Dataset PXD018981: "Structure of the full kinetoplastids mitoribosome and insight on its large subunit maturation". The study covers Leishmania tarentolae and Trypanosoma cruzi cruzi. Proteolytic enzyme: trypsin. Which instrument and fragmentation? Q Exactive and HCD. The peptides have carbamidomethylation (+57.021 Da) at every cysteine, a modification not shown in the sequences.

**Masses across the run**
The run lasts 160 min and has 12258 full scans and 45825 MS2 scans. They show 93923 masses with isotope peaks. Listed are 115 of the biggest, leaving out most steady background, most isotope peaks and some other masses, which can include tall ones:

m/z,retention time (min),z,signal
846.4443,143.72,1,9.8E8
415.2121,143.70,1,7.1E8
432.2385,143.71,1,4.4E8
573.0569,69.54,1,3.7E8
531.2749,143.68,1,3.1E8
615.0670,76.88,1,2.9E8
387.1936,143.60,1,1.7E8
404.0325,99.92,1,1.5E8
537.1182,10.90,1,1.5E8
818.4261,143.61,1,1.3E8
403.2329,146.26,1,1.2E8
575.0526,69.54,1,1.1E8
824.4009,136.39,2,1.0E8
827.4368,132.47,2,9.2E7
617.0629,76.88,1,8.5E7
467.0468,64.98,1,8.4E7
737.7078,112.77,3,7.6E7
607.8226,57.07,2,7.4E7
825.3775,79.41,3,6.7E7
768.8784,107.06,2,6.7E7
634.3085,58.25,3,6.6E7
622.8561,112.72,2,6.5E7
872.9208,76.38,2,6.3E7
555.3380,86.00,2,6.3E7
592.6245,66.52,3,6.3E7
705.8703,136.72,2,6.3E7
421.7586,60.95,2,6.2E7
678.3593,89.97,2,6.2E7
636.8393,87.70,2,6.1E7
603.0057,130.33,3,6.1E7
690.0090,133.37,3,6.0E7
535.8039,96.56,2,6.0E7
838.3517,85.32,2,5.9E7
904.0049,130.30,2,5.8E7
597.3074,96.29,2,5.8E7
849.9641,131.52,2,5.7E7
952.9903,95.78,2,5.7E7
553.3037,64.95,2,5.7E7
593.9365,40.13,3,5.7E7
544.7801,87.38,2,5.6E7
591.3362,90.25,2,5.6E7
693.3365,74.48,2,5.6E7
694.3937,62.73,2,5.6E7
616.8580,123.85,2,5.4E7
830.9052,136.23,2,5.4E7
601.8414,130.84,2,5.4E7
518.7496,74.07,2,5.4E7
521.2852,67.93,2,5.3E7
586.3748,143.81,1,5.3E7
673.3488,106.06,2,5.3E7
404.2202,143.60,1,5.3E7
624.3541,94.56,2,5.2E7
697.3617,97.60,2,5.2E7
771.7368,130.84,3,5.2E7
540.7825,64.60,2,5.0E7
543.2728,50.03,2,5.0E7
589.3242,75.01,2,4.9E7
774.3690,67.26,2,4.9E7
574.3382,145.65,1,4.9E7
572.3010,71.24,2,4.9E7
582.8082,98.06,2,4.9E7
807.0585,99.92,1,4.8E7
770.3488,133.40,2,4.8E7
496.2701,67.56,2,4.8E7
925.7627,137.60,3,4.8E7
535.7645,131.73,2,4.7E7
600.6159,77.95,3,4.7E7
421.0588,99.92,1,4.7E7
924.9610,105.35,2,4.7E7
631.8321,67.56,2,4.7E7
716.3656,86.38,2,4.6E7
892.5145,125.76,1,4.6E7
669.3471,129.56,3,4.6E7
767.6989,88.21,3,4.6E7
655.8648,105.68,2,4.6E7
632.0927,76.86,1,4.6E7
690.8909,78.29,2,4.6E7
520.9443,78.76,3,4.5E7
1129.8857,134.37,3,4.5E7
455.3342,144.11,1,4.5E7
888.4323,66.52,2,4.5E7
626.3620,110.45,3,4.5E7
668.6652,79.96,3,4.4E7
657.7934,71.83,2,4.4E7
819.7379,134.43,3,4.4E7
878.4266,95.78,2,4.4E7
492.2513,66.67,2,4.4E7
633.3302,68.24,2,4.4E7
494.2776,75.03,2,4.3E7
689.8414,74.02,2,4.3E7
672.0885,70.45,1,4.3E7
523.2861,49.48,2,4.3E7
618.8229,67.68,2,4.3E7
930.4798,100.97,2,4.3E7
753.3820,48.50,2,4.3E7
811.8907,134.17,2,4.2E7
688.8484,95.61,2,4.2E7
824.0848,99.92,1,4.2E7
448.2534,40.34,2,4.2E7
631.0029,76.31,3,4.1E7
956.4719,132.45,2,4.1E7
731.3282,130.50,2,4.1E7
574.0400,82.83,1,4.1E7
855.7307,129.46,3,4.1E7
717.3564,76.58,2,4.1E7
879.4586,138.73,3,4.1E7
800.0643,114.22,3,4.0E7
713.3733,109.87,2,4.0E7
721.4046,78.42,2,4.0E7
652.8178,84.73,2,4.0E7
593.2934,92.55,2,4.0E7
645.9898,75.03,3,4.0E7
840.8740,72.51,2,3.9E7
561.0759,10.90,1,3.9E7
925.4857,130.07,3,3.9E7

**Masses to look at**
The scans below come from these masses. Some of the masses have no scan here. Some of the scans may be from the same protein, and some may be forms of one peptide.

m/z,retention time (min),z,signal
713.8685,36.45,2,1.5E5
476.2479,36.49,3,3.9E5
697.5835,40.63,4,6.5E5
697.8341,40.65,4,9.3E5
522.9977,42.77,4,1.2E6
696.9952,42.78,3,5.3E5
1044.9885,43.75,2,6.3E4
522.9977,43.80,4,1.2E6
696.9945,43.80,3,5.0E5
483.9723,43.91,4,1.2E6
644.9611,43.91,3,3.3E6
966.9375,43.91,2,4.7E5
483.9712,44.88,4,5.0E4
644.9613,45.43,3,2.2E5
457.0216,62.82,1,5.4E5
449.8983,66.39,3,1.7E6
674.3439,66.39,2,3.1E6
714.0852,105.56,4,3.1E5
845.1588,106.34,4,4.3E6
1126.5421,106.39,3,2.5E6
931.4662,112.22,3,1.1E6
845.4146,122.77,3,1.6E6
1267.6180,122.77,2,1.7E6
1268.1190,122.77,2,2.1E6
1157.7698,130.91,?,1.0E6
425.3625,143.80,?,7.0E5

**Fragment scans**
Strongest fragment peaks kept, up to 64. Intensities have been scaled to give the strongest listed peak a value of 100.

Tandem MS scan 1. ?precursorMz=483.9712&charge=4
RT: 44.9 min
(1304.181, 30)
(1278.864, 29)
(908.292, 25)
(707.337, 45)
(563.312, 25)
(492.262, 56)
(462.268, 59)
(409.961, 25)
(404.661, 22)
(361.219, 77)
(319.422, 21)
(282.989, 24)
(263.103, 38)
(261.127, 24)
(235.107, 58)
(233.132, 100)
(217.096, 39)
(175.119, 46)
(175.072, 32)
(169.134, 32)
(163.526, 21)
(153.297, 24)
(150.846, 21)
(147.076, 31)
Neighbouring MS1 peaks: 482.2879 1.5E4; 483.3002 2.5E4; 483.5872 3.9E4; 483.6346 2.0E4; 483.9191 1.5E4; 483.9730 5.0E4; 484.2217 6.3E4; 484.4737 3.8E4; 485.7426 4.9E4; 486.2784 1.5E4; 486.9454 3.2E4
First choice: FDSSTSEHHDVGATTSVR
Confidence: probable
Protein: tRNA pseudouridine synthase A-like protein (LtaPh_1909300, A0A640KFM5)
Peak annotations: y1 = 175.119, a2 = 235.107, b2 = 263.103, y3 = 361.219, y4 = 462.268, y5 = 563.312

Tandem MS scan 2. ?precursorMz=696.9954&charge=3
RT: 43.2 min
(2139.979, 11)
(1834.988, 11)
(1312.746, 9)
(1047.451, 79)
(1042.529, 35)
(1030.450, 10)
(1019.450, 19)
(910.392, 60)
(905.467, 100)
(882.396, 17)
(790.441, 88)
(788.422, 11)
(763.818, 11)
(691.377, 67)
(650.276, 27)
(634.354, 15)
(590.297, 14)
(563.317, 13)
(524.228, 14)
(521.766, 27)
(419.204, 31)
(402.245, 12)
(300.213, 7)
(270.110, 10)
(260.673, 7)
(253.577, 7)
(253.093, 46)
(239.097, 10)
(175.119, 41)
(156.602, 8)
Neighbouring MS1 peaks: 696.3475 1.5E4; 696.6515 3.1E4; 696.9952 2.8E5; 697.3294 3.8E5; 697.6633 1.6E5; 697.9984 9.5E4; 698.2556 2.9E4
Compared with scan 1, this peptide measures about 156.11 Da heavier. Recurring here: that scan's y1 and y5. Shifted by that mass: that scan's b2 to 419.204 (b3 here).
First choice: RFDSSTSEHHDVGATTSVR
Confidence: confident
Protein: tRNA pseudouridine synthase A-like protein (LtaPh_1909300, A0A640KFM5)
Peak annotations: y1 = 175.119, internal-HD = 253.093, b3 = 419.204, y10^2+ = 521.766, b9^2+ = 524.228, y5 = 563.317, y11^2+ = 590.297, y6 = 634.354, b11^2+ = 650.276, y7 = 691.377, y8 = 790.441, a8 = 882.396, y9 = 905.467, b8 = 910.392, a9 = 1019.450, y10 = 1042.529, b9 = 1047.451

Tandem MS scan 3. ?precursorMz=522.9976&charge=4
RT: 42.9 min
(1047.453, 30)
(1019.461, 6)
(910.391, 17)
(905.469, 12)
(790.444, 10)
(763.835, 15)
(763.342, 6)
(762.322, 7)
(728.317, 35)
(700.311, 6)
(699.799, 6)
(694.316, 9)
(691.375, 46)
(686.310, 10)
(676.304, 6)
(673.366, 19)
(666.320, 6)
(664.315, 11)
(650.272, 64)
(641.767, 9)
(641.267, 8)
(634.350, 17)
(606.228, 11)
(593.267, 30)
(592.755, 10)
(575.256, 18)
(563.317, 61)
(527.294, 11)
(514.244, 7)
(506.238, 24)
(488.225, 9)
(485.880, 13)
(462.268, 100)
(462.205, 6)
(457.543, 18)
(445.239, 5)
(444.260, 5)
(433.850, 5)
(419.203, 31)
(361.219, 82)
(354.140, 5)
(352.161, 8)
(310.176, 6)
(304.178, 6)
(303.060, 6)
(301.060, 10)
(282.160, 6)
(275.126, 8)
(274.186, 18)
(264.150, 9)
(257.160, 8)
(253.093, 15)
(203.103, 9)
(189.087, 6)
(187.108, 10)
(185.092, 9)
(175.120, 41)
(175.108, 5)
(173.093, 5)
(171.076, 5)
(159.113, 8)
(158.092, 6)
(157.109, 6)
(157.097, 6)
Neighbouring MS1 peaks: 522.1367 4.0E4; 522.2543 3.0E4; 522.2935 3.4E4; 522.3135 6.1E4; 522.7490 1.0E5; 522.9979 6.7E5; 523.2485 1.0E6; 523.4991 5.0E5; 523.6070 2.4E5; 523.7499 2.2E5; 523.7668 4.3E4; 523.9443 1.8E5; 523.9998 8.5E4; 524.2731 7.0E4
Same neutral mass as scan 2, in a different charge state and at about the same time. Recurring here: scan 2's b9, b11^2+, y1, y5, y6, y7, y8 and y9.
First choice: RFDSSTSEHHDVGATTSVR
Confidence: confident
Protein: tRNA pseudouridine synthase A-like protein (LtaPh_1909300, A0A640KFM5)
Peak annotations: internal-VG = 157.097, y1-H2O = 157.109, y1-NH3 = 158.092, internal-SV-CO = 159.113, internal-ST-H2O = 171.076, internal-AT = 173.093, internal-TT-CO = 175.108, y1 = 175.120, internal-TT-H2O = 185.092, internal-SV = 187.108, internal-ST = 189.087, internal-TT = 203.103, internal-HD = 253.093, y2-NH3 = 257.160, y2 = 274.186, internal-HH = 275.126, y5^2+ = 282.160, b2 = 304.178, internal-HDV = 352.161, internal-SEH = 354.140, y3 = 361.219, b3 = 419.203, b11^3+ = 433.850, y4-H2O = 444.260, y4-NH3 = 445.239, y4 = 462.268, b13^3+ = 485.880, b4-H2O = 488.225, b4 = 506.238, y5 = 563.317, b5-H2O = 575.256, b10^2+ = 592.755, b5 = 593.267, y6 = 634.350, b11-H2O^2+ = 641.267, b11-NH3^2+ = 641.767, b11^2+ = 650.272, a6 = 666.320, y7-H2O = 673.366, b6-H2O = 676.304, y7 = 691.375, b6 = 694.316, b12^2+ = 699.799, b13^2+ = 728.317, b7-H2O = 763.342, b14^2+ = 763.835, y8 = 790.444, y9 = 905.469, b8 = 910.391, a9 = 1019.461, b9 = 1047.453

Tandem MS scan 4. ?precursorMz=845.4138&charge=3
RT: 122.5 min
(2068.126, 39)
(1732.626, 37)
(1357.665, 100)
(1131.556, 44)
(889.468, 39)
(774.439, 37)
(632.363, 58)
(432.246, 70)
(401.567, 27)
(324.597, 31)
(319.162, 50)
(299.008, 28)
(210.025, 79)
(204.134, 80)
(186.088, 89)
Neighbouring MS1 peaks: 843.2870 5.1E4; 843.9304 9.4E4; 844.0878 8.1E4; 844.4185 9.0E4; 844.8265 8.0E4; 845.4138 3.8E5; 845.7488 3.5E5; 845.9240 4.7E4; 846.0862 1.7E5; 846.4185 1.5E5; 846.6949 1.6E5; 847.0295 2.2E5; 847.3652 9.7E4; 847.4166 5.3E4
First choice: SSPTSLTTSPAFPENQDAASIIDGK
Confidence: probable
Protein: tRNA pseudouridine synthase A-like protein (LtaPh_1909300, A0A640KFM5)
Peak annotations: y2 = 204.134, y3 = 319.162, y4 = 432.246, y6 = 632.363, y8 = 774.439, y9 = 889.468, y11 = 1131.556, y13 = 1357.665

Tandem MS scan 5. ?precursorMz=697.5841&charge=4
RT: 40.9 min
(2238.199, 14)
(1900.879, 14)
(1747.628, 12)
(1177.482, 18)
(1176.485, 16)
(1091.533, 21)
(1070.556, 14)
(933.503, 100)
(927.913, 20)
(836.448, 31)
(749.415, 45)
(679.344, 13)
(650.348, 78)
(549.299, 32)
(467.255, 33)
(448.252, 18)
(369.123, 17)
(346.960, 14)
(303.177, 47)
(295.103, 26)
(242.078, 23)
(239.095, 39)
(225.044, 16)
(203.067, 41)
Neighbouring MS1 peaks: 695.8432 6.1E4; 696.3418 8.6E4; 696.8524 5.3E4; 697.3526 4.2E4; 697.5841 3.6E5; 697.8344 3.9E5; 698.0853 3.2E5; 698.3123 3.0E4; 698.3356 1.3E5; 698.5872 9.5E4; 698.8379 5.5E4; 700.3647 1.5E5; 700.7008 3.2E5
First choice: DSGSNNTKGEADGKEGAVHPSVTTTATR
Confidence: probable
Protein: tRNA pseudouridine synthase A-like protein (LtaPh_1909300, A0A640KFM5)
Peak annotations: b2 = 203.067, b3-H2O = 242.078, y4 = 448.252, y9^2+ = 467.255, y5 = 549.299, y6 = 650.348, y7 = 749.415, y8 = 836.448, b19^2+ = 927.913, y9 = 933.503, y10 = 1070.556, b12 = 1176.485, b12 iso1 = 1177.482

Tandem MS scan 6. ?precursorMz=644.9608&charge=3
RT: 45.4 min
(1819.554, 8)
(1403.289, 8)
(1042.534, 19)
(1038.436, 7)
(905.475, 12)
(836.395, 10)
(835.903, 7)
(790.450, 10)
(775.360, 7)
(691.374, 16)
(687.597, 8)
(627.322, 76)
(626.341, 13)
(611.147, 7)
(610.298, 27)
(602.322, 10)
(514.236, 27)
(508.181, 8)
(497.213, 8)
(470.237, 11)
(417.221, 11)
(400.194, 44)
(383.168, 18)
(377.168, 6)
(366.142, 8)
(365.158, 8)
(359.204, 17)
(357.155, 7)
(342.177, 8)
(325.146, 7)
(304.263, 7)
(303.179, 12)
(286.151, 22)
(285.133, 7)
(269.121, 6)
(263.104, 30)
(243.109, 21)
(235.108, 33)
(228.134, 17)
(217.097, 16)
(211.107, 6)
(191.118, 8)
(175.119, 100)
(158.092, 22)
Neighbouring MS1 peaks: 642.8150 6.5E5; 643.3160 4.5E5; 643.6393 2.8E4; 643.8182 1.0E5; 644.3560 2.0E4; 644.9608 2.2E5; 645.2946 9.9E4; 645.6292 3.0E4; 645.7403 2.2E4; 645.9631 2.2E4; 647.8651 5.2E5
Relative to scan 3, the neutral mass is about 156.10 Da lighter. The peaks in common include scan 3's y1, y7, y8 and y9. Moved by the same mass: that scan's b3 to 263.104 (b2 here).
First choice: FDSSTSEHHDVGATTSVR
Confidence: probable
Protein: tRNA pseudouridine synthase A-like protein (LtaPh_1909300, A0A640KFM5)
Peak annotations: y1-NH3 = 158.092, y1 = 175.119, internal-VGA = 228.134, a2 = 235.108, b2 = 263.104, y7 = 691.374, y8 = 790.450, y16^2+ = 835.903, y9 = 905.475, y10 = 1042.534

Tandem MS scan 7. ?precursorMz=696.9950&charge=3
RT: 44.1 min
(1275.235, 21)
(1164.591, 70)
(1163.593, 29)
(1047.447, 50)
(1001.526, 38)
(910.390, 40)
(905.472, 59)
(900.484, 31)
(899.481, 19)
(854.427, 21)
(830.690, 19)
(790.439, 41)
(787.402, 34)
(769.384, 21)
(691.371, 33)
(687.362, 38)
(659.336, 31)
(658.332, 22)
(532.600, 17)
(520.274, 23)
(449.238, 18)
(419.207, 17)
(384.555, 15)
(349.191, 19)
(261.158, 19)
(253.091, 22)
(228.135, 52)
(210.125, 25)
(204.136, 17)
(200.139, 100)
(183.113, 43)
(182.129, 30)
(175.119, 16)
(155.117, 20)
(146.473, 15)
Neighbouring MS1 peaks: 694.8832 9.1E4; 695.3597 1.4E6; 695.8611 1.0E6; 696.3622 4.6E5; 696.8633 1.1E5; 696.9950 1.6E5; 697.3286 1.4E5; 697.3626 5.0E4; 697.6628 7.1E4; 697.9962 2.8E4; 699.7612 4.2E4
The same precursor as scan 2. Shared peaks include that scan's b3, b8, b9, y1, y7, y8 and y9.
First choice: RFDSSTSEHHDVGATTSVR
Confidence: probable
Protein: tRNA pseudouridine synthase A-like protein (LtaPh_1909300, A0A640KFM5)
Peak annotations: y1 = 175.119, internal-VGA = 228.135, b3 = 419.207, y7 = 691.371, y8 = 790.439, y9 = 905.472, b8 = 910.390, b9 = 1047.447

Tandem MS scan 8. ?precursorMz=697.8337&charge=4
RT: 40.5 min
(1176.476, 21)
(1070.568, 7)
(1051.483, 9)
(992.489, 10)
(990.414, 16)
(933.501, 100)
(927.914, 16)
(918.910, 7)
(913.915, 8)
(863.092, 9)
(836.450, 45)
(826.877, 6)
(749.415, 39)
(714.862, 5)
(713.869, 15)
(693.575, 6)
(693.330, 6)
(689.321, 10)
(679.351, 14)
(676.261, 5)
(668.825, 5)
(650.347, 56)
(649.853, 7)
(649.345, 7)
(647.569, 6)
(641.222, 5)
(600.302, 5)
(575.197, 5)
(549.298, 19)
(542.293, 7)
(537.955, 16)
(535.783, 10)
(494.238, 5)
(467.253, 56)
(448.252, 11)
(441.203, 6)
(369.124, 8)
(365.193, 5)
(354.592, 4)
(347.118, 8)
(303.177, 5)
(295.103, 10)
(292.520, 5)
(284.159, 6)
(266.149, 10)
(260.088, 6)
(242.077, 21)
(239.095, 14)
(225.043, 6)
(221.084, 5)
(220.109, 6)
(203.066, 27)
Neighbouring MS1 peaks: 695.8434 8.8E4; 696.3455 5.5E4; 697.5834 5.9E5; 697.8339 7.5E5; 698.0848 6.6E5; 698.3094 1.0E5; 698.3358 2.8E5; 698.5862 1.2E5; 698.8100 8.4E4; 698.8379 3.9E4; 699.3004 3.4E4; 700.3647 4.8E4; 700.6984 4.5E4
First choice: DSGSNNTKGEADGKEGAVHPSVTTTATR selected as M+1
Confidence: confident
Protein: tRNA pseudouridine synthase A-like protein (LtaPh_1909300, A0A640KFM5)
Peak annotations: b2 = 203.066, b3-H2O = 242.077, b3 = 260.088, y5-H2O^2+ = 266.149, internal-PSV = 284.159, b4 = 347.118, internal-GAVH = 365.193, y4 = 448.252, y9^2+ = 467.253, y10^2+ = 535.783, y16^3+ = 537.955, y5 = 549.298, y13^2+ = 649.345, y6 = 650.347, y27^4+ = 668.825, prec-NH3^4+ = 693.330, prec-NH3^4+ iso1 = 693.575, y14^2+ = 713.869, y7 = 749.415, y8 = 836.450, b19-H2O^2+ = 918.910, b19^2+ = 927.914, y9 = 933.501, b10 = 990.414, y20^2+ = 992.489, y10 = 1070.568, b12 = 1176.476

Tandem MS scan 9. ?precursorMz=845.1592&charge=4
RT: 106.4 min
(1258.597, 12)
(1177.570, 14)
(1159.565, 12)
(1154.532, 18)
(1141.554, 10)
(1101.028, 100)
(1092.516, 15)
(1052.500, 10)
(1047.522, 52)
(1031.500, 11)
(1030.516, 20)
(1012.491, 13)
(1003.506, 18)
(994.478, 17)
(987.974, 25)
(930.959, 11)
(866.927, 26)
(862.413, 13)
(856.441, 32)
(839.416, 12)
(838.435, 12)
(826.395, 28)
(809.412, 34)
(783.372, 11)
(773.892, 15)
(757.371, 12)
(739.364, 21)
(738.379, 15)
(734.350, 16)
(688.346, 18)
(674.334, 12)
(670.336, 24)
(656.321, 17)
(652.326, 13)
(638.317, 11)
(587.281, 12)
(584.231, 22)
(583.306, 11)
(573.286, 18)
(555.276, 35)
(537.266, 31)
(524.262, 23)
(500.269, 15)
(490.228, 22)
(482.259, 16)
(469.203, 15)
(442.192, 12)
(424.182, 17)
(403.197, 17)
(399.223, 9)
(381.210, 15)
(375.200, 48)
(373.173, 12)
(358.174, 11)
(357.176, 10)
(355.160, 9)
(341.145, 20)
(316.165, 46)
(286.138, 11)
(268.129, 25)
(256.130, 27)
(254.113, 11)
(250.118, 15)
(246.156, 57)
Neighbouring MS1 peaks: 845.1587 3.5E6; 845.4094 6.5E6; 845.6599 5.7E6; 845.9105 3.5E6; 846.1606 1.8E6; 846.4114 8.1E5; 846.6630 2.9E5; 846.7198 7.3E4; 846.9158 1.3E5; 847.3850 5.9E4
First choice: SSPTSLTTSPAFPENQDAASIIDGKTRDDEAR
Confidence: confident
Protein: tRNA pseudouridine synthase A-like protein (LtaPh_1909300, A0A640KFM5)
Peak annotations: y2 = 246.156, b3-H2O = 254.113, internal-SPA = 256.130, internal-SPT-H2O = 268.129, internal-SPT = 286.138, internal-PAF = 316.165, internal-PEN = 341.145, b4-H2O = 355.160, internal-TSPA = 357.176, y3-NH3 = 358.174, b4 = 373.173, y3 = 375.200, internal-PTSL = 399.223, internal-SPAF = 403.197, b5-H2O = 442.192, internal-PENQ = 469.203, y4 = 490.228, internal-PTSLT = 500.269, y9^2+ = 524.262, b6-H2O = 555.276, b6 = 573.286, internal-PENQD = 584.231, y11^2+ = 638.317, b7-H2O = 656.321, b7 = 674.334, y20^3+ = 734.350, y13^2+ = 738.379, b8-H2O = 757.371, y14^2+ = 773.892, y21^3+ = 783.372, y15^2+ = 809.412, y23^3+ = 839.416, b9 = 862.413, y16^2+ = 866.927, y17^2+ = 930.959, y18^2+ = 987.974, b11-H2O = 1012.491, b11 = 1030.516, y9 = 1047.522, y19^2+ = 1052.500, y20-NH3^2+ = 1092.516, y20^2+ = 1101.028, b12-H2O = 1159.565, b12 = 1177.570, b25^2+ = 1258.597

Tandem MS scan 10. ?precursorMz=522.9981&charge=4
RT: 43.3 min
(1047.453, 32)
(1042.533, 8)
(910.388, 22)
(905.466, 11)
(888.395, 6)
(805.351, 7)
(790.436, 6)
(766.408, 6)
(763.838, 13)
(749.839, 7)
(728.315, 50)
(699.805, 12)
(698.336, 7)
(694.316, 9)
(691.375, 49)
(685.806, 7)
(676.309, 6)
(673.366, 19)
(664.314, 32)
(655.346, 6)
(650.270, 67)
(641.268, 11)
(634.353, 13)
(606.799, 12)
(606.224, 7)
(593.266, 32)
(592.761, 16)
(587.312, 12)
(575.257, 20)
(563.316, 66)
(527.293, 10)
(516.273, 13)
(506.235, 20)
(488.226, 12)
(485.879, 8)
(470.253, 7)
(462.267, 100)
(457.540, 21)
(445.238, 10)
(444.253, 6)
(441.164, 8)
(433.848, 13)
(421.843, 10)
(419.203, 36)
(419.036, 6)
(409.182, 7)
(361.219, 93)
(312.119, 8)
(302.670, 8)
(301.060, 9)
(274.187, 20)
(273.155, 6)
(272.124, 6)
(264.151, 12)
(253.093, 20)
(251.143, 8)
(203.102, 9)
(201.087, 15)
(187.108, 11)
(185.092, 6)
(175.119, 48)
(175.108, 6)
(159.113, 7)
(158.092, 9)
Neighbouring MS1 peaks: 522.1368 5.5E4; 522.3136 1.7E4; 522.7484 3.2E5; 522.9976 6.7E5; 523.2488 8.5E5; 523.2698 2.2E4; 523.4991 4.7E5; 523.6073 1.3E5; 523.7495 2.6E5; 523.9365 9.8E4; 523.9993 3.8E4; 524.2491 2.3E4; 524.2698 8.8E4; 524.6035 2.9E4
Same neutral mass as scan 7, at another charge. Recurring here: that scan's b3, b8, b9, y1, y7, y8 and y9.
First choice: RFDSSTSEHHDVGATTSVR
Confidence: confident
Protein: tRNA pseudouridine synthase A-like protein (LtaPh_1909300, A0A640KFM5)
Peak annotations: y1-NH3 = 158.092, internal-SV-CO = 159.113, internal-TT-CO = 175.108, y1 = 175.119, internal-TT-H2O = 185.092, internal-SV = 187.108, internal-TT = 203.102, internal-HD = 253.093, internal-DVG = 272.124, y5-H2O^2+ = 273.155, y2 = 274.187, y3 = 361.219, internal-HDVG = 409.182, b3 = 419.203, b11^3+ = 433.848, y4-H2O = 444.253, y4-NH3 = 445.238, y4 = 462.267, b13^3+ = 485.879, b4-H2O = 488.226, b4 = 506.235, y5 = 563.316, b5-H2O = 575.257, b10^2+ = 592.761, b5 = 593.266, y6 = 634.353, b11-H2O^2+ = 641.268, b11^2+ = 650.270, y7-H2O = 673.366, b6-H2O = 676.309, y7 = 691.375, b6 = 694.316, y13^2+ = 698.336, b12^2+ = 699.805, b13^2+ = 728.315, b14^2+ = 763.838, y8 = 790.436, b15-H2O^2+ = 805.351, y9 = 905.466, b8 = 910.388, y10 = 1042.533, b9 = 1047.453

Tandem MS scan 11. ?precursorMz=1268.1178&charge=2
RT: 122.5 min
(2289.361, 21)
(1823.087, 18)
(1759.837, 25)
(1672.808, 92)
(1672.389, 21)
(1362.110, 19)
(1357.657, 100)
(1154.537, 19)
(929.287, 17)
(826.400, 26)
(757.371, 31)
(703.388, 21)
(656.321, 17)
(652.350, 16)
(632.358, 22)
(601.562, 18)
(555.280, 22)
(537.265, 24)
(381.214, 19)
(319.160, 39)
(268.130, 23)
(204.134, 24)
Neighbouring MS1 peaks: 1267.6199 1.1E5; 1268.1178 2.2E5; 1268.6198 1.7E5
First choice: SSPTSLTTSPAFPENQDAASIIDGK selected as M+1
Confidence: probable
Protein: tRNA pseudouridine synthase A-like protein (LtaPh_1909300, A0A640KFM5)
Peak annotations: y2 = 204.134, y3 = 319.160, b6-H2O = 555.280, y6 = 632.358, b7-H2O = 656.321, y7 = 703.388, b8-H2O = 757.371, y13 = 1357.657, y16 = 1672.808, y17 = 1759.837

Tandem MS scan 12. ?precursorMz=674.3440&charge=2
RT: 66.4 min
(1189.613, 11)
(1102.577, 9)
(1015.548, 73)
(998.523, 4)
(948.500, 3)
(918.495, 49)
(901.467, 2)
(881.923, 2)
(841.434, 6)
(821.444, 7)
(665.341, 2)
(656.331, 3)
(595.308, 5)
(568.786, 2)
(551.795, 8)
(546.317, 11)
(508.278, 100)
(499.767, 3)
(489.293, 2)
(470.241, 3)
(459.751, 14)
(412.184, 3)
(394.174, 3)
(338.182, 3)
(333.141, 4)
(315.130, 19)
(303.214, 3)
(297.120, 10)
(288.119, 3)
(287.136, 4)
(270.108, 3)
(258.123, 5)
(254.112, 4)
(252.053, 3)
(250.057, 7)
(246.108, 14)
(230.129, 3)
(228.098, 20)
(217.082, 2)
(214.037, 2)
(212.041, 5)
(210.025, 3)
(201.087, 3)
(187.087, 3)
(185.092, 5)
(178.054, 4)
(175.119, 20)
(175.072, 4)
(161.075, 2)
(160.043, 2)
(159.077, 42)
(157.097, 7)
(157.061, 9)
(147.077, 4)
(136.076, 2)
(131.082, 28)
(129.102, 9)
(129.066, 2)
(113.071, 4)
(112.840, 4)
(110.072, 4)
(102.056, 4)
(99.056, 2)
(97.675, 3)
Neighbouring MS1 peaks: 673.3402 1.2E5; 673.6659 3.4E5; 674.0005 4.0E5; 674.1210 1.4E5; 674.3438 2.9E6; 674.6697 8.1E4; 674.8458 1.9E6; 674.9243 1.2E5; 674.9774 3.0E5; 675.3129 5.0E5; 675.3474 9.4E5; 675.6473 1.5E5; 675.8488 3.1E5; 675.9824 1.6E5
First choice: SASSPPFQGWKR
Confidence: confident
Protein: tRNA pseudouridine synthase A-like protein (LtaPh_1909300, A0A640KFM5)
Peak annotations: a2 = 131.082, internal-SS-CO = 147.077, internal-SS-H2O = 157.061, internal-SP-CO = 157.097, b2 = 159.077, internal-SS = 175.072, y1 = 175.119, internal-SP = 185.092, b3-H2O = 228.098, b3 = 246.108, y2 = 303.214, b4-H2O = 315.130, b4 = 333.141, b5-H2O = 412.184, y7^2+ = 459.751, internal-PPFQ = 470.241, y3 = 489.293, y8-NH3^2+ = 499.767, y8^2+ = 508.278, y4 = 546.317, y9^2+ = 551.795, y10^2+ = 595.308, prec-H2O^2+ = 665.341, y6 = 821.444, y7-NH3 = 901.467, y7 = 918.495, y8-NH3 = 998.523, y8 = 1015.548, y9 = 1102.577, y10 = 1189.613

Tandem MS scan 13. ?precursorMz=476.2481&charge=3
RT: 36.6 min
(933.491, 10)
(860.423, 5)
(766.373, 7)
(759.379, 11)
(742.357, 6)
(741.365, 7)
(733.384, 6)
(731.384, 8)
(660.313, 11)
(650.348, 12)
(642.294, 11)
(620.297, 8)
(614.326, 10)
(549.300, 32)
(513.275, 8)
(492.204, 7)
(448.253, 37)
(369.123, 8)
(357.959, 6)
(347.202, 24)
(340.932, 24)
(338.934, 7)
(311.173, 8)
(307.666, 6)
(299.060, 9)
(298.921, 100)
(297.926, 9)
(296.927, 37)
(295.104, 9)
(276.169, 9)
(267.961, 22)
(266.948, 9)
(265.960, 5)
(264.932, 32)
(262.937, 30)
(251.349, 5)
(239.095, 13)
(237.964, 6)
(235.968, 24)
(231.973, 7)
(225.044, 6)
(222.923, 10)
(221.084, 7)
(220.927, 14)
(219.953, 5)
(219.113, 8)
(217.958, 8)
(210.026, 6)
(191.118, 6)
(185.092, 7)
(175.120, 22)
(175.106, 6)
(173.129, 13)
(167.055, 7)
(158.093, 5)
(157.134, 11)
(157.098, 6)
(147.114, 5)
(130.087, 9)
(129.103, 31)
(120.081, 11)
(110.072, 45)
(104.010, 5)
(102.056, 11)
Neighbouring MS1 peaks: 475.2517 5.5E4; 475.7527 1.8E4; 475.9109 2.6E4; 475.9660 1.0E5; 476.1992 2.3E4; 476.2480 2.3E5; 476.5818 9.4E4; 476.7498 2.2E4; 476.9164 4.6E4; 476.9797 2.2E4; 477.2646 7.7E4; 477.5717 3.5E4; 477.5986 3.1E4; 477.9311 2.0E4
Relative to scan 5, the neutral mass is about 1360.58 Da lighter. Shared peaks include that scan's y4, y5, y6 and y9.
First choice: EGAVHPSVTTTATR
Confidence: confident
Protein: tRNA pseudouridine synthase A-like protein (LtaPh_1909300, A0A640KFM5)
Peak annotations: a1 = 102.056, Imm-H = 110.072, y1-NH3 = 158.093, y1 = 175.120, y2 = 276.169, y3 = 347.202, y4 = 448.253, y5 = 549.300, y6 = 650.348, b7-H2O = 660.313, b8-H2O = 759.379, b9-H2O = 860.423, y9 = 933.491

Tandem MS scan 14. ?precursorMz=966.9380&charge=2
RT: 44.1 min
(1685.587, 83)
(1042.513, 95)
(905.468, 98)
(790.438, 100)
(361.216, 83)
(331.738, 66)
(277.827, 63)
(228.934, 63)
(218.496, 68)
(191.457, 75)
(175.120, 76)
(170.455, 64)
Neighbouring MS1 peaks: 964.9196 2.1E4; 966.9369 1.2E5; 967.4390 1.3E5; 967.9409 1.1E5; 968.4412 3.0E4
Same neutral mass as scan 6, in a different charge state. Recurring here: that scan's y1, y8, y9 and y10.
First choice: FDSSTSEHHDVGATTSVR
Confidence: probable
Protein: tRNA pseudouridine synthase A-like protein (LtaPh_1909300, A0A640KFM5)
Peak annotations: y1 = 175.120, y3 = 361.216, y8 = 790.438, y9 = 905.468, y10 = 1042.513

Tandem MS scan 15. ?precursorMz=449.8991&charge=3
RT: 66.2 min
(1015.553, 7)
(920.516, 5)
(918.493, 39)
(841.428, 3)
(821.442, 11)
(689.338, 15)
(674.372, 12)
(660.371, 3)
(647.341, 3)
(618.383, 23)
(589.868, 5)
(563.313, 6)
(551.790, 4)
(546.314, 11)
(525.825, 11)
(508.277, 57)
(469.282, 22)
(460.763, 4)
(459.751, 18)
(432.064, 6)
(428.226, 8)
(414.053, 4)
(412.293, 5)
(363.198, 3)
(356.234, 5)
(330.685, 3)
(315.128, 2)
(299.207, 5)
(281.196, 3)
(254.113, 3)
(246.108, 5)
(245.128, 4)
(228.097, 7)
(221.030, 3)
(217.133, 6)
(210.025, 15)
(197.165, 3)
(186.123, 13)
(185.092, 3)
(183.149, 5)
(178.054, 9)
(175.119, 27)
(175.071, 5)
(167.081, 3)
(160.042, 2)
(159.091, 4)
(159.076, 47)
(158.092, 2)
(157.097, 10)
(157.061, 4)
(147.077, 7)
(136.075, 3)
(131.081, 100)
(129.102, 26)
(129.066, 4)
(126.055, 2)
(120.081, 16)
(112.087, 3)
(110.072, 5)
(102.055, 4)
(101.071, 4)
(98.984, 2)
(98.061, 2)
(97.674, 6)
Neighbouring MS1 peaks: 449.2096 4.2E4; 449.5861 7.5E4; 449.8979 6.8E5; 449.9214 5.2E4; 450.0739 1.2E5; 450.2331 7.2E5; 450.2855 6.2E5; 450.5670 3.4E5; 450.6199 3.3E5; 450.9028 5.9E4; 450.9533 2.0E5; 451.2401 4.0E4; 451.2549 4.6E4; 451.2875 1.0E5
Same neutral mass as scan 12, at another charge and at about the same time. Recurring here: scan 12's y1, y4, y6, y7, y7^2+, y8, y8^2+ and y9^2+.
First choice: SASSPPFQGWKR
Confidence: confident
Protein: tRNA pseudouridine synthase A-like protein (LtaPh_1909300, A0A640KFM5)
Peak annotations: Imm-Q = 101.071, Imm-R-NH3 = 112.087, Imm-F = 120.081, a2 = 131.081, internal-SS-CO = 147.077, internal-SS-H2O = 157.061, internal-SP-CO = 157.097, y1-NH3 = 158.092, b2 = 159.076, Imm-W = 159.091, internal-SP-H2O = 167.081, internal-SS = 175.071, y1 = 175.119, internal-SP = 185.092, internal-PF-CO = 217.133, b3-H2O = 228.097, internal-PF = 245.128, b3 = 246.108, b4-H2O = 315.128, y7^2+ = 459.751, y8^2+ = 508.277, y4 = 546.314, y9^2+ = 551.790, y5 = 674.372, y6 = 821.442, y7 = 918.493, y8 = 1015.553
Apparently also in the isolation window: RVGDFGGPISTSR [z=3] - y3 = 363.198, b4 = 428.226, y5 = 563.313, y6 = 660.371, b7 = 689.338

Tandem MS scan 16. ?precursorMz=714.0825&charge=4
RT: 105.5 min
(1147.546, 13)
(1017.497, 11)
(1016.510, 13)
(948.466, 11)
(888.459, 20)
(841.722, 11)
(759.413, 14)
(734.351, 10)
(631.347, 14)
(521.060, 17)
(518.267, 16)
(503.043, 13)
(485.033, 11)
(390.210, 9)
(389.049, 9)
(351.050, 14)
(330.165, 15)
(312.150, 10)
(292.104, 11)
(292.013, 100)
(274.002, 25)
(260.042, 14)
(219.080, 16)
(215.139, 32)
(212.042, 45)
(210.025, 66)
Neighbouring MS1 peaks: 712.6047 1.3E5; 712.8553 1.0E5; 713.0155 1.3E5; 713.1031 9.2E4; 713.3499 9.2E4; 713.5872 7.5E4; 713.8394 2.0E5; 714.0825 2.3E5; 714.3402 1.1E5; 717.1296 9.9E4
First choice: LTDMFADSERHSKWMQEQIQQSR selected as M+2
Confidence: likely
Other candidates: LTDMFADSERHSKWMQ(deam)EQIQQSR selected as M+1 (unlikely)
Either deamidation, or the instrument picked a heavier isotope.
Protein: tRNA pseudouridine synthase A-like protein (LtaPh_1909300, A0A640KFM5)
Peak annotations (top candidate): b2 = 215.139, b3-H2O = 312.150, b3 = 330.165, y3 = 390.210, y4 = 518.267, y5 = 631.347, y6 = 759.413, y7 = 888.459, y8 = 1016.510, y9 = 1147.546

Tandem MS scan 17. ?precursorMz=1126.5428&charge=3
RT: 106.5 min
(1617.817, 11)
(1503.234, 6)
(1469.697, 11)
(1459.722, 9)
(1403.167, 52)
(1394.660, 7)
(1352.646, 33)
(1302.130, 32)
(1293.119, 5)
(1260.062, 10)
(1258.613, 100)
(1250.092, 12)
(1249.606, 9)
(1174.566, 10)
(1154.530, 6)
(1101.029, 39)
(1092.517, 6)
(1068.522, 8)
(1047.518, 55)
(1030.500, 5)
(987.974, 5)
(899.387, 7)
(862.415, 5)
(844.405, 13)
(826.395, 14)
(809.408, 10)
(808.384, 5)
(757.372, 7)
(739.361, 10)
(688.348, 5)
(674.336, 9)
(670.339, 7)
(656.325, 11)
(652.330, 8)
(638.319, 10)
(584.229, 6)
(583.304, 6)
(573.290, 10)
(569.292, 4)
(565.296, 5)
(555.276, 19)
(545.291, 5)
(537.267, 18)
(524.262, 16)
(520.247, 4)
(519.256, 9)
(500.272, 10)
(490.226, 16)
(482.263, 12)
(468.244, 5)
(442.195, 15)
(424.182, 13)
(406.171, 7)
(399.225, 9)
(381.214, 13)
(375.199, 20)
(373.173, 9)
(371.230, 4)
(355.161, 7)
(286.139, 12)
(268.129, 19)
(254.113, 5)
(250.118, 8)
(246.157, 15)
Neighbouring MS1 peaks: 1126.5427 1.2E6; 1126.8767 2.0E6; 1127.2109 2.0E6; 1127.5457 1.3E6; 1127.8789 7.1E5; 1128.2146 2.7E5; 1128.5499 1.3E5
Same neutral mass as scan 9, at another charge and at about the same time. Recurring here: that scan's y3, y4, y9, y9^2+, y11^2+, y15^2+, y18^2+ and y20^2+.
First choice: SSPTSLTTSPAFPENQDAASIIDGKTRDDEAR
Confidence: confident
Protein: tRNA pseudouridine synthase A-like protein (LtaPh_1909300, A0A640KFM5)
Peak annotations: y2 = 246.157, b3-H2O = 254.113, internal-SPT-H2O = 268.129, internal-SPT = 286.139, b4-H2O = 355.161, b4 = 373.173, y3 = 375.199, internal-PTSL = 399.225, b5-H2O = 442.195, y4 = 490.226, internal-PTSLT = 500.272, y9^2+ = 524.262, a6 = 545.291, b6-H2O = 555.276, b6 = 573.290, internal-PENQD = 584.229, y11^2+ = 638.319, b7-H2O = 656.325, b7 = 674.336, b8-H2O = 757.372, y15^2+ = 809.408, b9-H2O = 844.405, b9 = 862.415, y18^2+ = 987.974, b11 = 1030.500, y9 = 1047.518, y30^3+ = 1068.522, y20-NH3^2+ = 1092.517, y20^2+ = 1101.029, y21^2+ = 1174.566, b25-H2O^2+ = 1249.606, b25-NH3^2+ = 1250.092, b25^2+ = 1258.613, y24-H2O^2+ = 1293.119, y24^2+ = 1302.130, y25^2+ = 1352.646, y26-NH3^2+ = 1394.660, y26^2+ = 1403.167, y27^2+ = 1459.722, y28^2+ = 1503.234, y15 = 1617.817

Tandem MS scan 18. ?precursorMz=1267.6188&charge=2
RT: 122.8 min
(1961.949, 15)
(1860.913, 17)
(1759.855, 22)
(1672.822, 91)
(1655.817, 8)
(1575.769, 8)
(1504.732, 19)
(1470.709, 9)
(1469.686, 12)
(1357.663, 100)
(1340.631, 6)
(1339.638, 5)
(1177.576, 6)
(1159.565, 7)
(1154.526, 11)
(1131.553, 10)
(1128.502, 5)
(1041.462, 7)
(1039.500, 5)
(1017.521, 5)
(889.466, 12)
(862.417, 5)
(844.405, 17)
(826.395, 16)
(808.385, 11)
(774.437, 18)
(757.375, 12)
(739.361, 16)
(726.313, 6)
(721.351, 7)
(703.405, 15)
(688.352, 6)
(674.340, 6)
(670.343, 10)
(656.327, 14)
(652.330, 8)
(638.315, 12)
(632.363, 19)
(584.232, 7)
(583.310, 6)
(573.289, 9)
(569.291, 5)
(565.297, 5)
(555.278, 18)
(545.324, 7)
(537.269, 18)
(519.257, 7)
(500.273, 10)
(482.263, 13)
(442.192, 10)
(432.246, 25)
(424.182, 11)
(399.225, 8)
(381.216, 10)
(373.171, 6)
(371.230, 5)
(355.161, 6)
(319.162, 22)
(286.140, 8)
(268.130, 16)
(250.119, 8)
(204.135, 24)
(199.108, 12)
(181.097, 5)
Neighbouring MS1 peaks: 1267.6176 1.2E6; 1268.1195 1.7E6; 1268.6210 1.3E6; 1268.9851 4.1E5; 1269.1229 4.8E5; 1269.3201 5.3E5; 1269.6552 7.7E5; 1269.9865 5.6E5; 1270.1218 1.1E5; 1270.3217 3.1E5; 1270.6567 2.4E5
Same neutral mass as scan 4, at another charge and at about the same time. Shared peaks include scan 4's y2, y3, y4, y6, y8, y9 and y13.
First choice: SSPTSLTTSPAFPENQDAASIIDGK
Confidence: confident
Protein: tRNA pseudouridine synthase A-like protein (LtaPh_1909300, A0A640KFM5)
Peak annotations: internal-PT-H2O = 181.097, internal-PT = 199.108, y2 = 204.135, internal-SPT-H2O = 268.130, internal-SPT = 286.140, y3 = 319.162, b4-H2O = 355.161, b4 = 373.171, internal-PTSL = 399.225, y4 = 432.246, b5-H2O = 442.192, internal-PTSLT = 500.273, b6-H2O = 555.278, b6 = 573.289, internal-PENQD = 584.232, y6 = 632.363, b7-H2O = 656.327, b7 = 674.340, y7 = 703.405, b8-H2O = 757.375, y8 = 774.437, b9-H2O = 844.405, b9 = 862.417, y9 = 889.466, y10 = 1017.521, b12-H2O = 1159.565, b12 = 1177.576, y13-NH3 = 1340.631, y13 = 1357.663, y14 = 1504.732, y15 = 1575.769, y16 = 1672.822, y17 = 1759.855, y18 = 1860.913, y19 = 1961.949

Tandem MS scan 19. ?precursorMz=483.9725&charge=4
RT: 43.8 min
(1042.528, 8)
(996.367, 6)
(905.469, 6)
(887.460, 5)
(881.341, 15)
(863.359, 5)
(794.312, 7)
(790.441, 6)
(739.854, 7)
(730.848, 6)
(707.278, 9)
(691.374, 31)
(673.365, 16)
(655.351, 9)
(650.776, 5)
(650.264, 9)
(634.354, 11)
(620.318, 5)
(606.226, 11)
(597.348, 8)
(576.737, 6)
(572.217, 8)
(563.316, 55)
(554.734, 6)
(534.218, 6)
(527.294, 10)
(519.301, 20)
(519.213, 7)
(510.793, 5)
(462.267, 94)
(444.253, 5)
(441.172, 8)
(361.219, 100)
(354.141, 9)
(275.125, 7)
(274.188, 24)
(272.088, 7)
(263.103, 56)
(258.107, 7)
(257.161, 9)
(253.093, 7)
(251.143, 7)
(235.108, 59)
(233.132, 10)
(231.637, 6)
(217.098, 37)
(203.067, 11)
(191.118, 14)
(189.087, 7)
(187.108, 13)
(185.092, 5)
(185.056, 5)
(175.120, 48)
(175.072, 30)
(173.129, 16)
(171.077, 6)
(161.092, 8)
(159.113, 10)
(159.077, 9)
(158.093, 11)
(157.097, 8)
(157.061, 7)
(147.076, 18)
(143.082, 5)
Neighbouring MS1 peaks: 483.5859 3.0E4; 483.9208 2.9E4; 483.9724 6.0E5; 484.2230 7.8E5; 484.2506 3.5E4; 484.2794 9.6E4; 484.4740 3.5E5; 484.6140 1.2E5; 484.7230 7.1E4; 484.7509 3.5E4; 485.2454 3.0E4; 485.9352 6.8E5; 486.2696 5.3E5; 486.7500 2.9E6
Same neutral mass as scan 6, in a different charge state, but 2 min earlier. The peaks in common include that scan's b2, y1, y7, y8, y9 and y10.
First choice: FDSSTSEHHDVGATTSVR
Confidence: confident
Protein: tRNA pseudouridine synthase A-like protein (LtaPh_1909300, A0A640KFM5)
Peak annotations: internal-SS-CO = 147.076, internal-SS-H2O = 157.061, internal-VG = 157.097, y1-NH3 = 158.093, internal-SV-CO = 159.113, internal-ST-CO = 161.092, internal-ST-H2O = 171.077, internal-SS = 175.072, y1 = 175.120, internal-DS-H2O = 185.056, internal-SV = 187.108, internal-ST = 189.087, internal-DS = 203.067, y4^2+ = 231.637, a2 = 235.108, internal-HD = 253.093, y2-NH3 = 257.161, b2 = 263.103, y2 = 274.188, internal-HH = 275.125, internal-SEH = 354.141, y3 = 361.219, y4-H2O = 444.253, y4 = 462.267, y5 = 563.316, b10^2+ = 572.217, y6 = 634.354, b12^2+ = 650.264, y7-H2O = 673.365, y7 = 691.374, y14-H2O^2+ = 739.854, y8 = 790.441, y9-H2O = 887.460, y9 = 905.469, y10 = 1042.528

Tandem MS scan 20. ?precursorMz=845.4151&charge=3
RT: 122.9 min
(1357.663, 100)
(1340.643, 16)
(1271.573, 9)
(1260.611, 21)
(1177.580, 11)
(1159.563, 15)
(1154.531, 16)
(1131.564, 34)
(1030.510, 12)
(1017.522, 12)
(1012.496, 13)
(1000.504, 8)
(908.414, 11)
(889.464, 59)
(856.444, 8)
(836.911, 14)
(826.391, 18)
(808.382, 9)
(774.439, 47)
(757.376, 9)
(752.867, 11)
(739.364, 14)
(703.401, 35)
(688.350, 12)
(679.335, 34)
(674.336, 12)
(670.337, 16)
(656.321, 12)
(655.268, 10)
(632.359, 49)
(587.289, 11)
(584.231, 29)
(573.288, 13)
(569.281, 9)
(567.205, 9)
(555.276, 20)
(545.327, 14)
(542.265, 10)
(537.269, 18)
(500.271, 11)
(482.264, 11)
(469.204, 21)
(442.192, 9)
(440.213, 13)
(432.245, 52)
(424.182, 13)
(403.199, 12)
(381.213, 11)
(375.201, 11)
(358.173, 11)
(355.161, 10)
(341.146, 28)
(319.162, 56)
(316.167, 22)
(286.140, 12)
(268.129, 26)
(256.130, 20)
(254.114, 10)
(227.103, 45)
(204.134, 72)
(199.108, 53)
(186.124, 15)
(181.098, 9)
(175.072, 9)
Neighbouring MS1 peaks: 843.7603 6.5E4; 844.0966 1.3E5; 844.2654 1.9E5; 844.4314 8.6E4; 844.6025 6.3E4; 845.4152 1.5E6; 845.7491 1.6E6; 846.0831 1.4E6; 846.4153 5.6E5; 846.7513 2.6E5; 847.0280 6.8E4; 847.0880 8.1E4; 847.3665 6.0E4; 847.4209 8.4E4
The same neutral mass as scan 18, in a different charge state and at about the same time. Shared peaks include scan 18's y3, y4, y6, y7, y8, y9, y10 and y13.
First choice: SSPTSLTTSPAFPENQDAASIIDGK
Confidence: confident
Protein: tRNA pseudouridine synthase A-like protein (LtaPh_1909300, A0A640KFM5)
Peak annotations: b2 = 175.072, internal-PT-H2O = 181.098, y2-H2O = 186.124, internal-PT = 199.108, y2 = 204.134, internal-PE = 227.103, b3-H2O = 254.114, internal-SPA = 256.130, internal-SPT-H2O = 268.129, internal-SPT = 286.140, internal-PAF = 316.167, y3 = 319.162, internal-PEN = 341.146, b4-H2O = 355.161, internal-SPAF = 403.199, y4 = 432.245, b5-H2O = 442.192, internal-PENQ = 469.204, internal-PTSLT = 500.271, internal-PAFPE = 542.265, y5 = 545.327, b6-H2O = 555.276, b6 = 573.288, internal-PENQD = 584.231, y6 = 632.359, internal-PENQDA = 655.268, b7-H2O = 656.321, y13-H2O^2+ = 670.337, b7 = 674.336, y13^2+ = 679.335, y7 = 703.401, y14^2+ = 752.867, b8-H2O = 757.376, y8 = 774.439, y16^2+ = 836.911, y9 = 889.464, y10-NH3 = 1000.504, b11-H2O = 1012.496, y10 = 1017.522, b11 = 1030.510, y11 = 1131.564, b12-H2O = 1159.563, b12 = 1177.580, y12 = 1260.611, y13-NH3 = 1340.643, y13 = 1357.663

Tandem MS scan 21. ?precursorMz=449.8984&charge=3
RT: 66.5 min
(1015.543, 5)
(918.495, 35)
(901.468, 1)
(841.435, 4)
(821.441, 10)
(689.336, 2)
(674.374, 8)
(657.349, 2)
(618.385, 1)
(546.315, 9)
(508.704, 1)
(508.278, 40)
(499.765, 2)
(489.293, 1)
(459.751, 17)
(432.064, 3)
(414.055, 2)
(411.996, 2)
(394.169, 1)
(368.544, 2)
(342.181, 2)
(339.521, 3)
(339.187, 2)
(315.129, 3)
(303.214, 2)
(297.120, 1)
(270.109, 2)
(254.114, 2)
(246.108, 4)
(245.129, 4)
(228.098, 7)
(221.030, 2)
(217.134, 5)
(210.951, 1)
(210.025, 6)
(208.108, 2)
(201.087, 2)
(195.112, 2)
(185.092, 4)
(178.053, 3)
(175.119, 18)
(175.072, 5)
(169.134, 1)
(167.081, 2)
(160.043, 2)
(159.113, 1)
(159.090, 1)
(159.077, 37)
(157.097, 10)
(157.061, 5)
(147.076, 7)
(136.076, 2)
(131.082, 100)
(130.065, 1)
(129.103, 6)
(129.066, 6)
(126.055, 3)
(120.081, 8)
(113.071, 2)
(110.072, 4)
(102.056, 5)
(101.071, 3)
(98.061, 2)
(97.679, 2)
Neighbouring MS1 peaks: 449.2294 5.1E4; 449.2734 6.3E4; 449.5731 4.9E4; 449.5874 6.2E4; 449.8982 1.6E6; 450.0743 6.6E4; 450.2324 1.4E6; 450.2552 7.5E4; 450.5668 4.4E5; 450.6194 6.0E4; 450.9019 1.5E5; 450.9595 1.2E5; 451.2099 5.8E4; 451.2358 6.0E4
Same neutral mass as scan 12, in a different charge state and at about the same time. Recurring here: scan 12's y2, y3, y4, y6, y7, y7^2+, y8 and y8^2+.
First choice: SASSPPFQGWKR
Confidence: confident
Protein: tRNA pseudouridine synthase A-like protein (LtaPh_1909300, A0A640KFM5)
Peak annotations: Imm-Q = 101.071, Imm-F = 120.081, a2 = 131.082, internal-SS-CO = 147.076, internal-SS-H2O = 157.061, internal-SP-CO = 157.097, b2 = 159.077, Imm-W = 159.090, internal-SP-H2O = 167.081, internal-SS = 175.072, y1 = 175.119, internal-SP = 185.092, internal-PP = 195.112, internal-PF-CO = 217.134, b3-H2O = 228.098, internal-PF = 245.129, b3 = 246.108, y2 = 303.214, b4-H2O = 315.129, internal-PPF = 342.181, y7^2+ = 459.751, y3 = 489.293, y8-NH3^2+ = 499.765, y8^2+ = 508.278, y4 = 546.315, y5-NH3 = 657.349, y5 = 674.374, y6 = 821.441, y7-NH3 = 901.468, y7 = 918.495, y8 = 1015.543

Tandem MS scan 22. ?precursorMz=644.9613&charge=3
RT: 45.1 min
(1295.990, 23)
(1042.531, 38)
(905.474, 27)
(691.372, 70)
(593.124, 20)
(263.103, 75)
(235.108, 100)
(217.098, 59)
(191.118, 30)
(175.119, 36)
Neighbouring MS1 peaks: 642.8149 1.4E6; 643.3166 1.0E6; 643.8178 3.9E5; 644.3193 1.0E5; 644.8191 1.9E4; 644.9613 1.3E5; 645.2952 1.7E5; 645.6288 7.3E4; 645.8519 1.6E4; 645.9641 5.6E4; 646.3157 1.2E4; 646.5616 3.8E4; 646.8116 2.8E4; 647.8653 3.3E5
The same neutral mass as scan 14, in a different charge state. Recurring here: that scan's y1, y9 and y10.
First choice: FDSSTSEHHDVGATTSVR
Confidence: probable
Protein: tRNA pseudouridine synthase A-like protein (LtaPh_1909300, A0A640KFM5)
Peak annotations: y1 = 175.119, a2 = 235.108, b2 = 263.103, y7 = 691.372, y9 = 905.474, y10 = 1042.531

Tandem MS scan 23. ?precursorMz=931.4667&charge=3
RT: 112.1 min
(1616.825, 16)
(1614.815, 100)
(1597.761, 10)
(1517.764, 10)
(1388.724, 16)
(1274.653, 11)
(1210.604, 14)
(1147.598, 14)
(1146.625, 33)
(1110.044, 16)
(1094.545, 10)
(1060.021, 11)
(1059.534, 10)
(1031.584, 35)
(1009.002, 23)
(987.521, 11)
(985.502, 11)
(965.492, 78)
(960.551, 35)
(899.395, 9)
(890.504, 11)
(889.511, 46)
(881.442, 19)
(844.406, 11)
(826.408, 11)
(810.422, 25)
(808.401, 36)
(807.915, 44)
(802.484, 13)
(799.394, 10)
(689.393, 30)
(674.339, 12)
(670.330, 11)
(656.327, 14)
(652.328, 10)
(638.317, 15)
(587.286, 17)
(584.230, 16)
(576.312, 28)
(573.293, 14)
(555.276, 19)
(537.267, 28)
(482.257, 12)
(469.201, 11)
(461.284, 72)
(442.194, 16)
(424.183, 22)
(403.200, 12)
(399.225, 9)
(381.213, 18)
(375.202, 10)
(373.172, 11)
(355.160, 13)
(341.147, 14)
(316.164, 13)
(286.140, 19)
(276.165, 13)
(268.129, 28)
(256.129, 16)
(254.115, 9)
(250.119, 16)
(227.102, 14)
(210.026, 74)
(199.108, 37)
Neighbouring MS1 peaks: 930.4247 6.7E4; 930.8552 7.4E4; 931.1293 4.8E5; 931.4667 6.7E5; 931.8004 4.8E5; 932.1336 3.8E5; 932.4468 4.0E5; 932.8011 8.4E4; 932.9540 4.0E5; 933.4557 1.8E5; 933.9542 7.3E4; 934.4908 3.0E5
First choice: SSPTSLTTSPAFPENQDAASIIDGKTR selected as M+1
Confidence: confident
Protein: tRNA pseudouridine synthase A-like protein (LtaPh_1909300, A0A640KFM5)
Peak annotations: internal-PT = 199.108, internal-PE = 227.102, b3-H2O = 254.115, internal-SPA = 256.129, internal-SPT-H2O = 268.129, y2 = 276.165, internal-SPT = 286.140, internal-PAF = 316.164, internal-PEN = 341.147, b4-H2O = 355.160, b4 = 373.172, internal-PTSL = 399.225, internal-SPAF = 403.200, b5-H2O = 442.194, y4 = 461.284, b6-H2O = 555.276, b6 = 573.293, y5 = 576.312, internal-PENQD = 584.230, b7-H2O = 656.327, b7 = 674.339, y6 = 689.393, y15-NH3^2+ = 799.394, y7 = 802.484, y15^2+ = 807.915, b9-H2O = 844.406, y16^2+ = 881.442, y8 = 889.511, y9 = 960.551, y18^2+ = 965.492, y19^2+ = 1009.002, y10 = 1031.584, y20^2+ = 1059.534, y21^2+ = 1110.044, y11 = 1146.625, y12 = 1274.653, y13 = 1388.724, y14 = 1517.764, y15-NH3 = 1597.761, y15 = 1614.815

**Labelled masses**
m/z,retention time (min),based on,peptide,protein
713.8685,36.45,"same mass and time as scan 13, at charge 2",EGAVHPSVTTTATR,tRNA pseudouridine synthase A-like protein (A0A640KFM5)
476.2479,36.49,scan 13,EGAVHPSVTTTATR,tRNA pseudouridine synthase A-like protein (A0A640KFM5)
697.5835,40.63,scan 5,DSGSNNTKGEADGKEGAVHPSVTTTATR,tRNA pseudouridine synthase A-like protein (A0A640KFM5)
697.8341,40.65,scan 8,DSGSNNTKGEADGKEGAVHPSVTTTATR selected as M+1,tRNA pseudouridine synthase A-like protein (A0A640KFM5)
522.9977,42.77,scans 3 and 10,RFDSSTSEHHDVGATTSVR,tRNA pseudouridine synthase A-like protein (A0A640KFM5)
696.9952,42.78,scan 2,RFDSSTSEHHDVGATTSVR,tRNA pseudouridine synthase A-like protein (A0A640KFM5)
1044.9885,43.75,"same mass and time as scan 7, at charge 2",RFDSSTSEHHDVGATTSVR,tRNA pseudouridine synthase A-like protein (A0A640KFM5)
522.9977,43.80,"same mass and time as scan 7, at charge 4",RFDSSTSEHHDVGATTSVR,tRNA pseudouridine synthase A-like protein (A0A640KFM5)
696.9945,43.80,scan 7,RFDSSTSEHHDVGATTSVR,tRNA pseudouridine synthase A-like protein (A0A640KFM5)
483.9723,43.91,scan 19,FDSSTSEHHDVGATTSVR,tRNA pseudouridine synthase A-like protein (A0A640KFM5)
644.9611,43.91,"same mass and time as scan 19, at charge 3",FDSSTSEHHDVGATTSVR,tRNA pseudouridine synthase A-like protein (A0A640KFM5)
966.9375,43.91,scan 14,FDSSTSEHHDVGATTSVR,tRNA pseudouridine synthase A-like protein (A0A640KFM5)
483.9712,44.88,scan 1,FDSSTSEHHDVGATTSVR,tRNA pseudouridine synthase A-like protein (A0A640KFM5)
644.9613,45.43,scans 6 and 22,FDSSTSEHHDVGATTSVR,tRNA pseudouridine synthase A-like protein (A0A640KFM5)
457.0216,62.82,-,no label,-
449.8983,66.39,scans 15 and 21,SASSPPFQGWKR,tRNA pseudouridine synthase A-like protein (A0A640KFM5)
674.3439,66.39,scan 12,SASSPPFQGWKR,tRNA pseudouridine synthase A-like protein (A0A640KFM5)
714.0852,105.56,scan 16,LTDMFADSERHSKWMQEQIQQSR selected as M+2 (uncertain),tRNA pseudouridine synthase A-like protein (A0A640KFM5)
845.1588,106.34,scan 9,SSPTSLTTSPAFPENQDAASIIDGKTRDDEAR,tRNA pseudouridine synthase A-like protein (A0A640KFM5)
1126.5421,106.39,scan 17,SSPTSLTTSPAFPENQDAASIIDGKTRDDEAR,tRNA pseudouridine synthase A-like protein (A0A640KFM5)
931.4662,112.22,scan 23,SSPTSLTTSPAFPENQDAASIIDGKTR selected as M+1,tRNA pseudouridine synthase A-like protein (A0A640KFM5)
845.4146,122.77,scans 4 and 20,SSPTSLTTSPAFPENQDAASIIDGK,tRNA pseudouridine synthase A-like protein (A0A640KFM5)
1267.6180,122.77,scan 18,SSPTSLTTSPAFPENQDAASIIDGK,tRNA pseudouridine synthase A-like protein (A0A640KFM5)
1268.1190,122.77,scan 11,SSPTSLTTSPAFPENQDAASIIDGK selected as M+1,tRNA pseudouridine synthase A-like protein (A0A640KFM5)
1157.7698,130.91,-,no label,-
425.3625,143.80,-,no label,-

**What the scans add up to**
- Scans 1, 2, 3, 4, 5, 6, 7, 8, 9, 10, 11, 12, 13, 14, 15, 16, 17, 18, 19, 20, 21, 22 and 23: 9 peptides of tRNA pseudouridine synthase A-like protein (LtaPh_1909300, A0A640KFM5). These scans cover residues 57-146 and 154-176 of its 681 residues.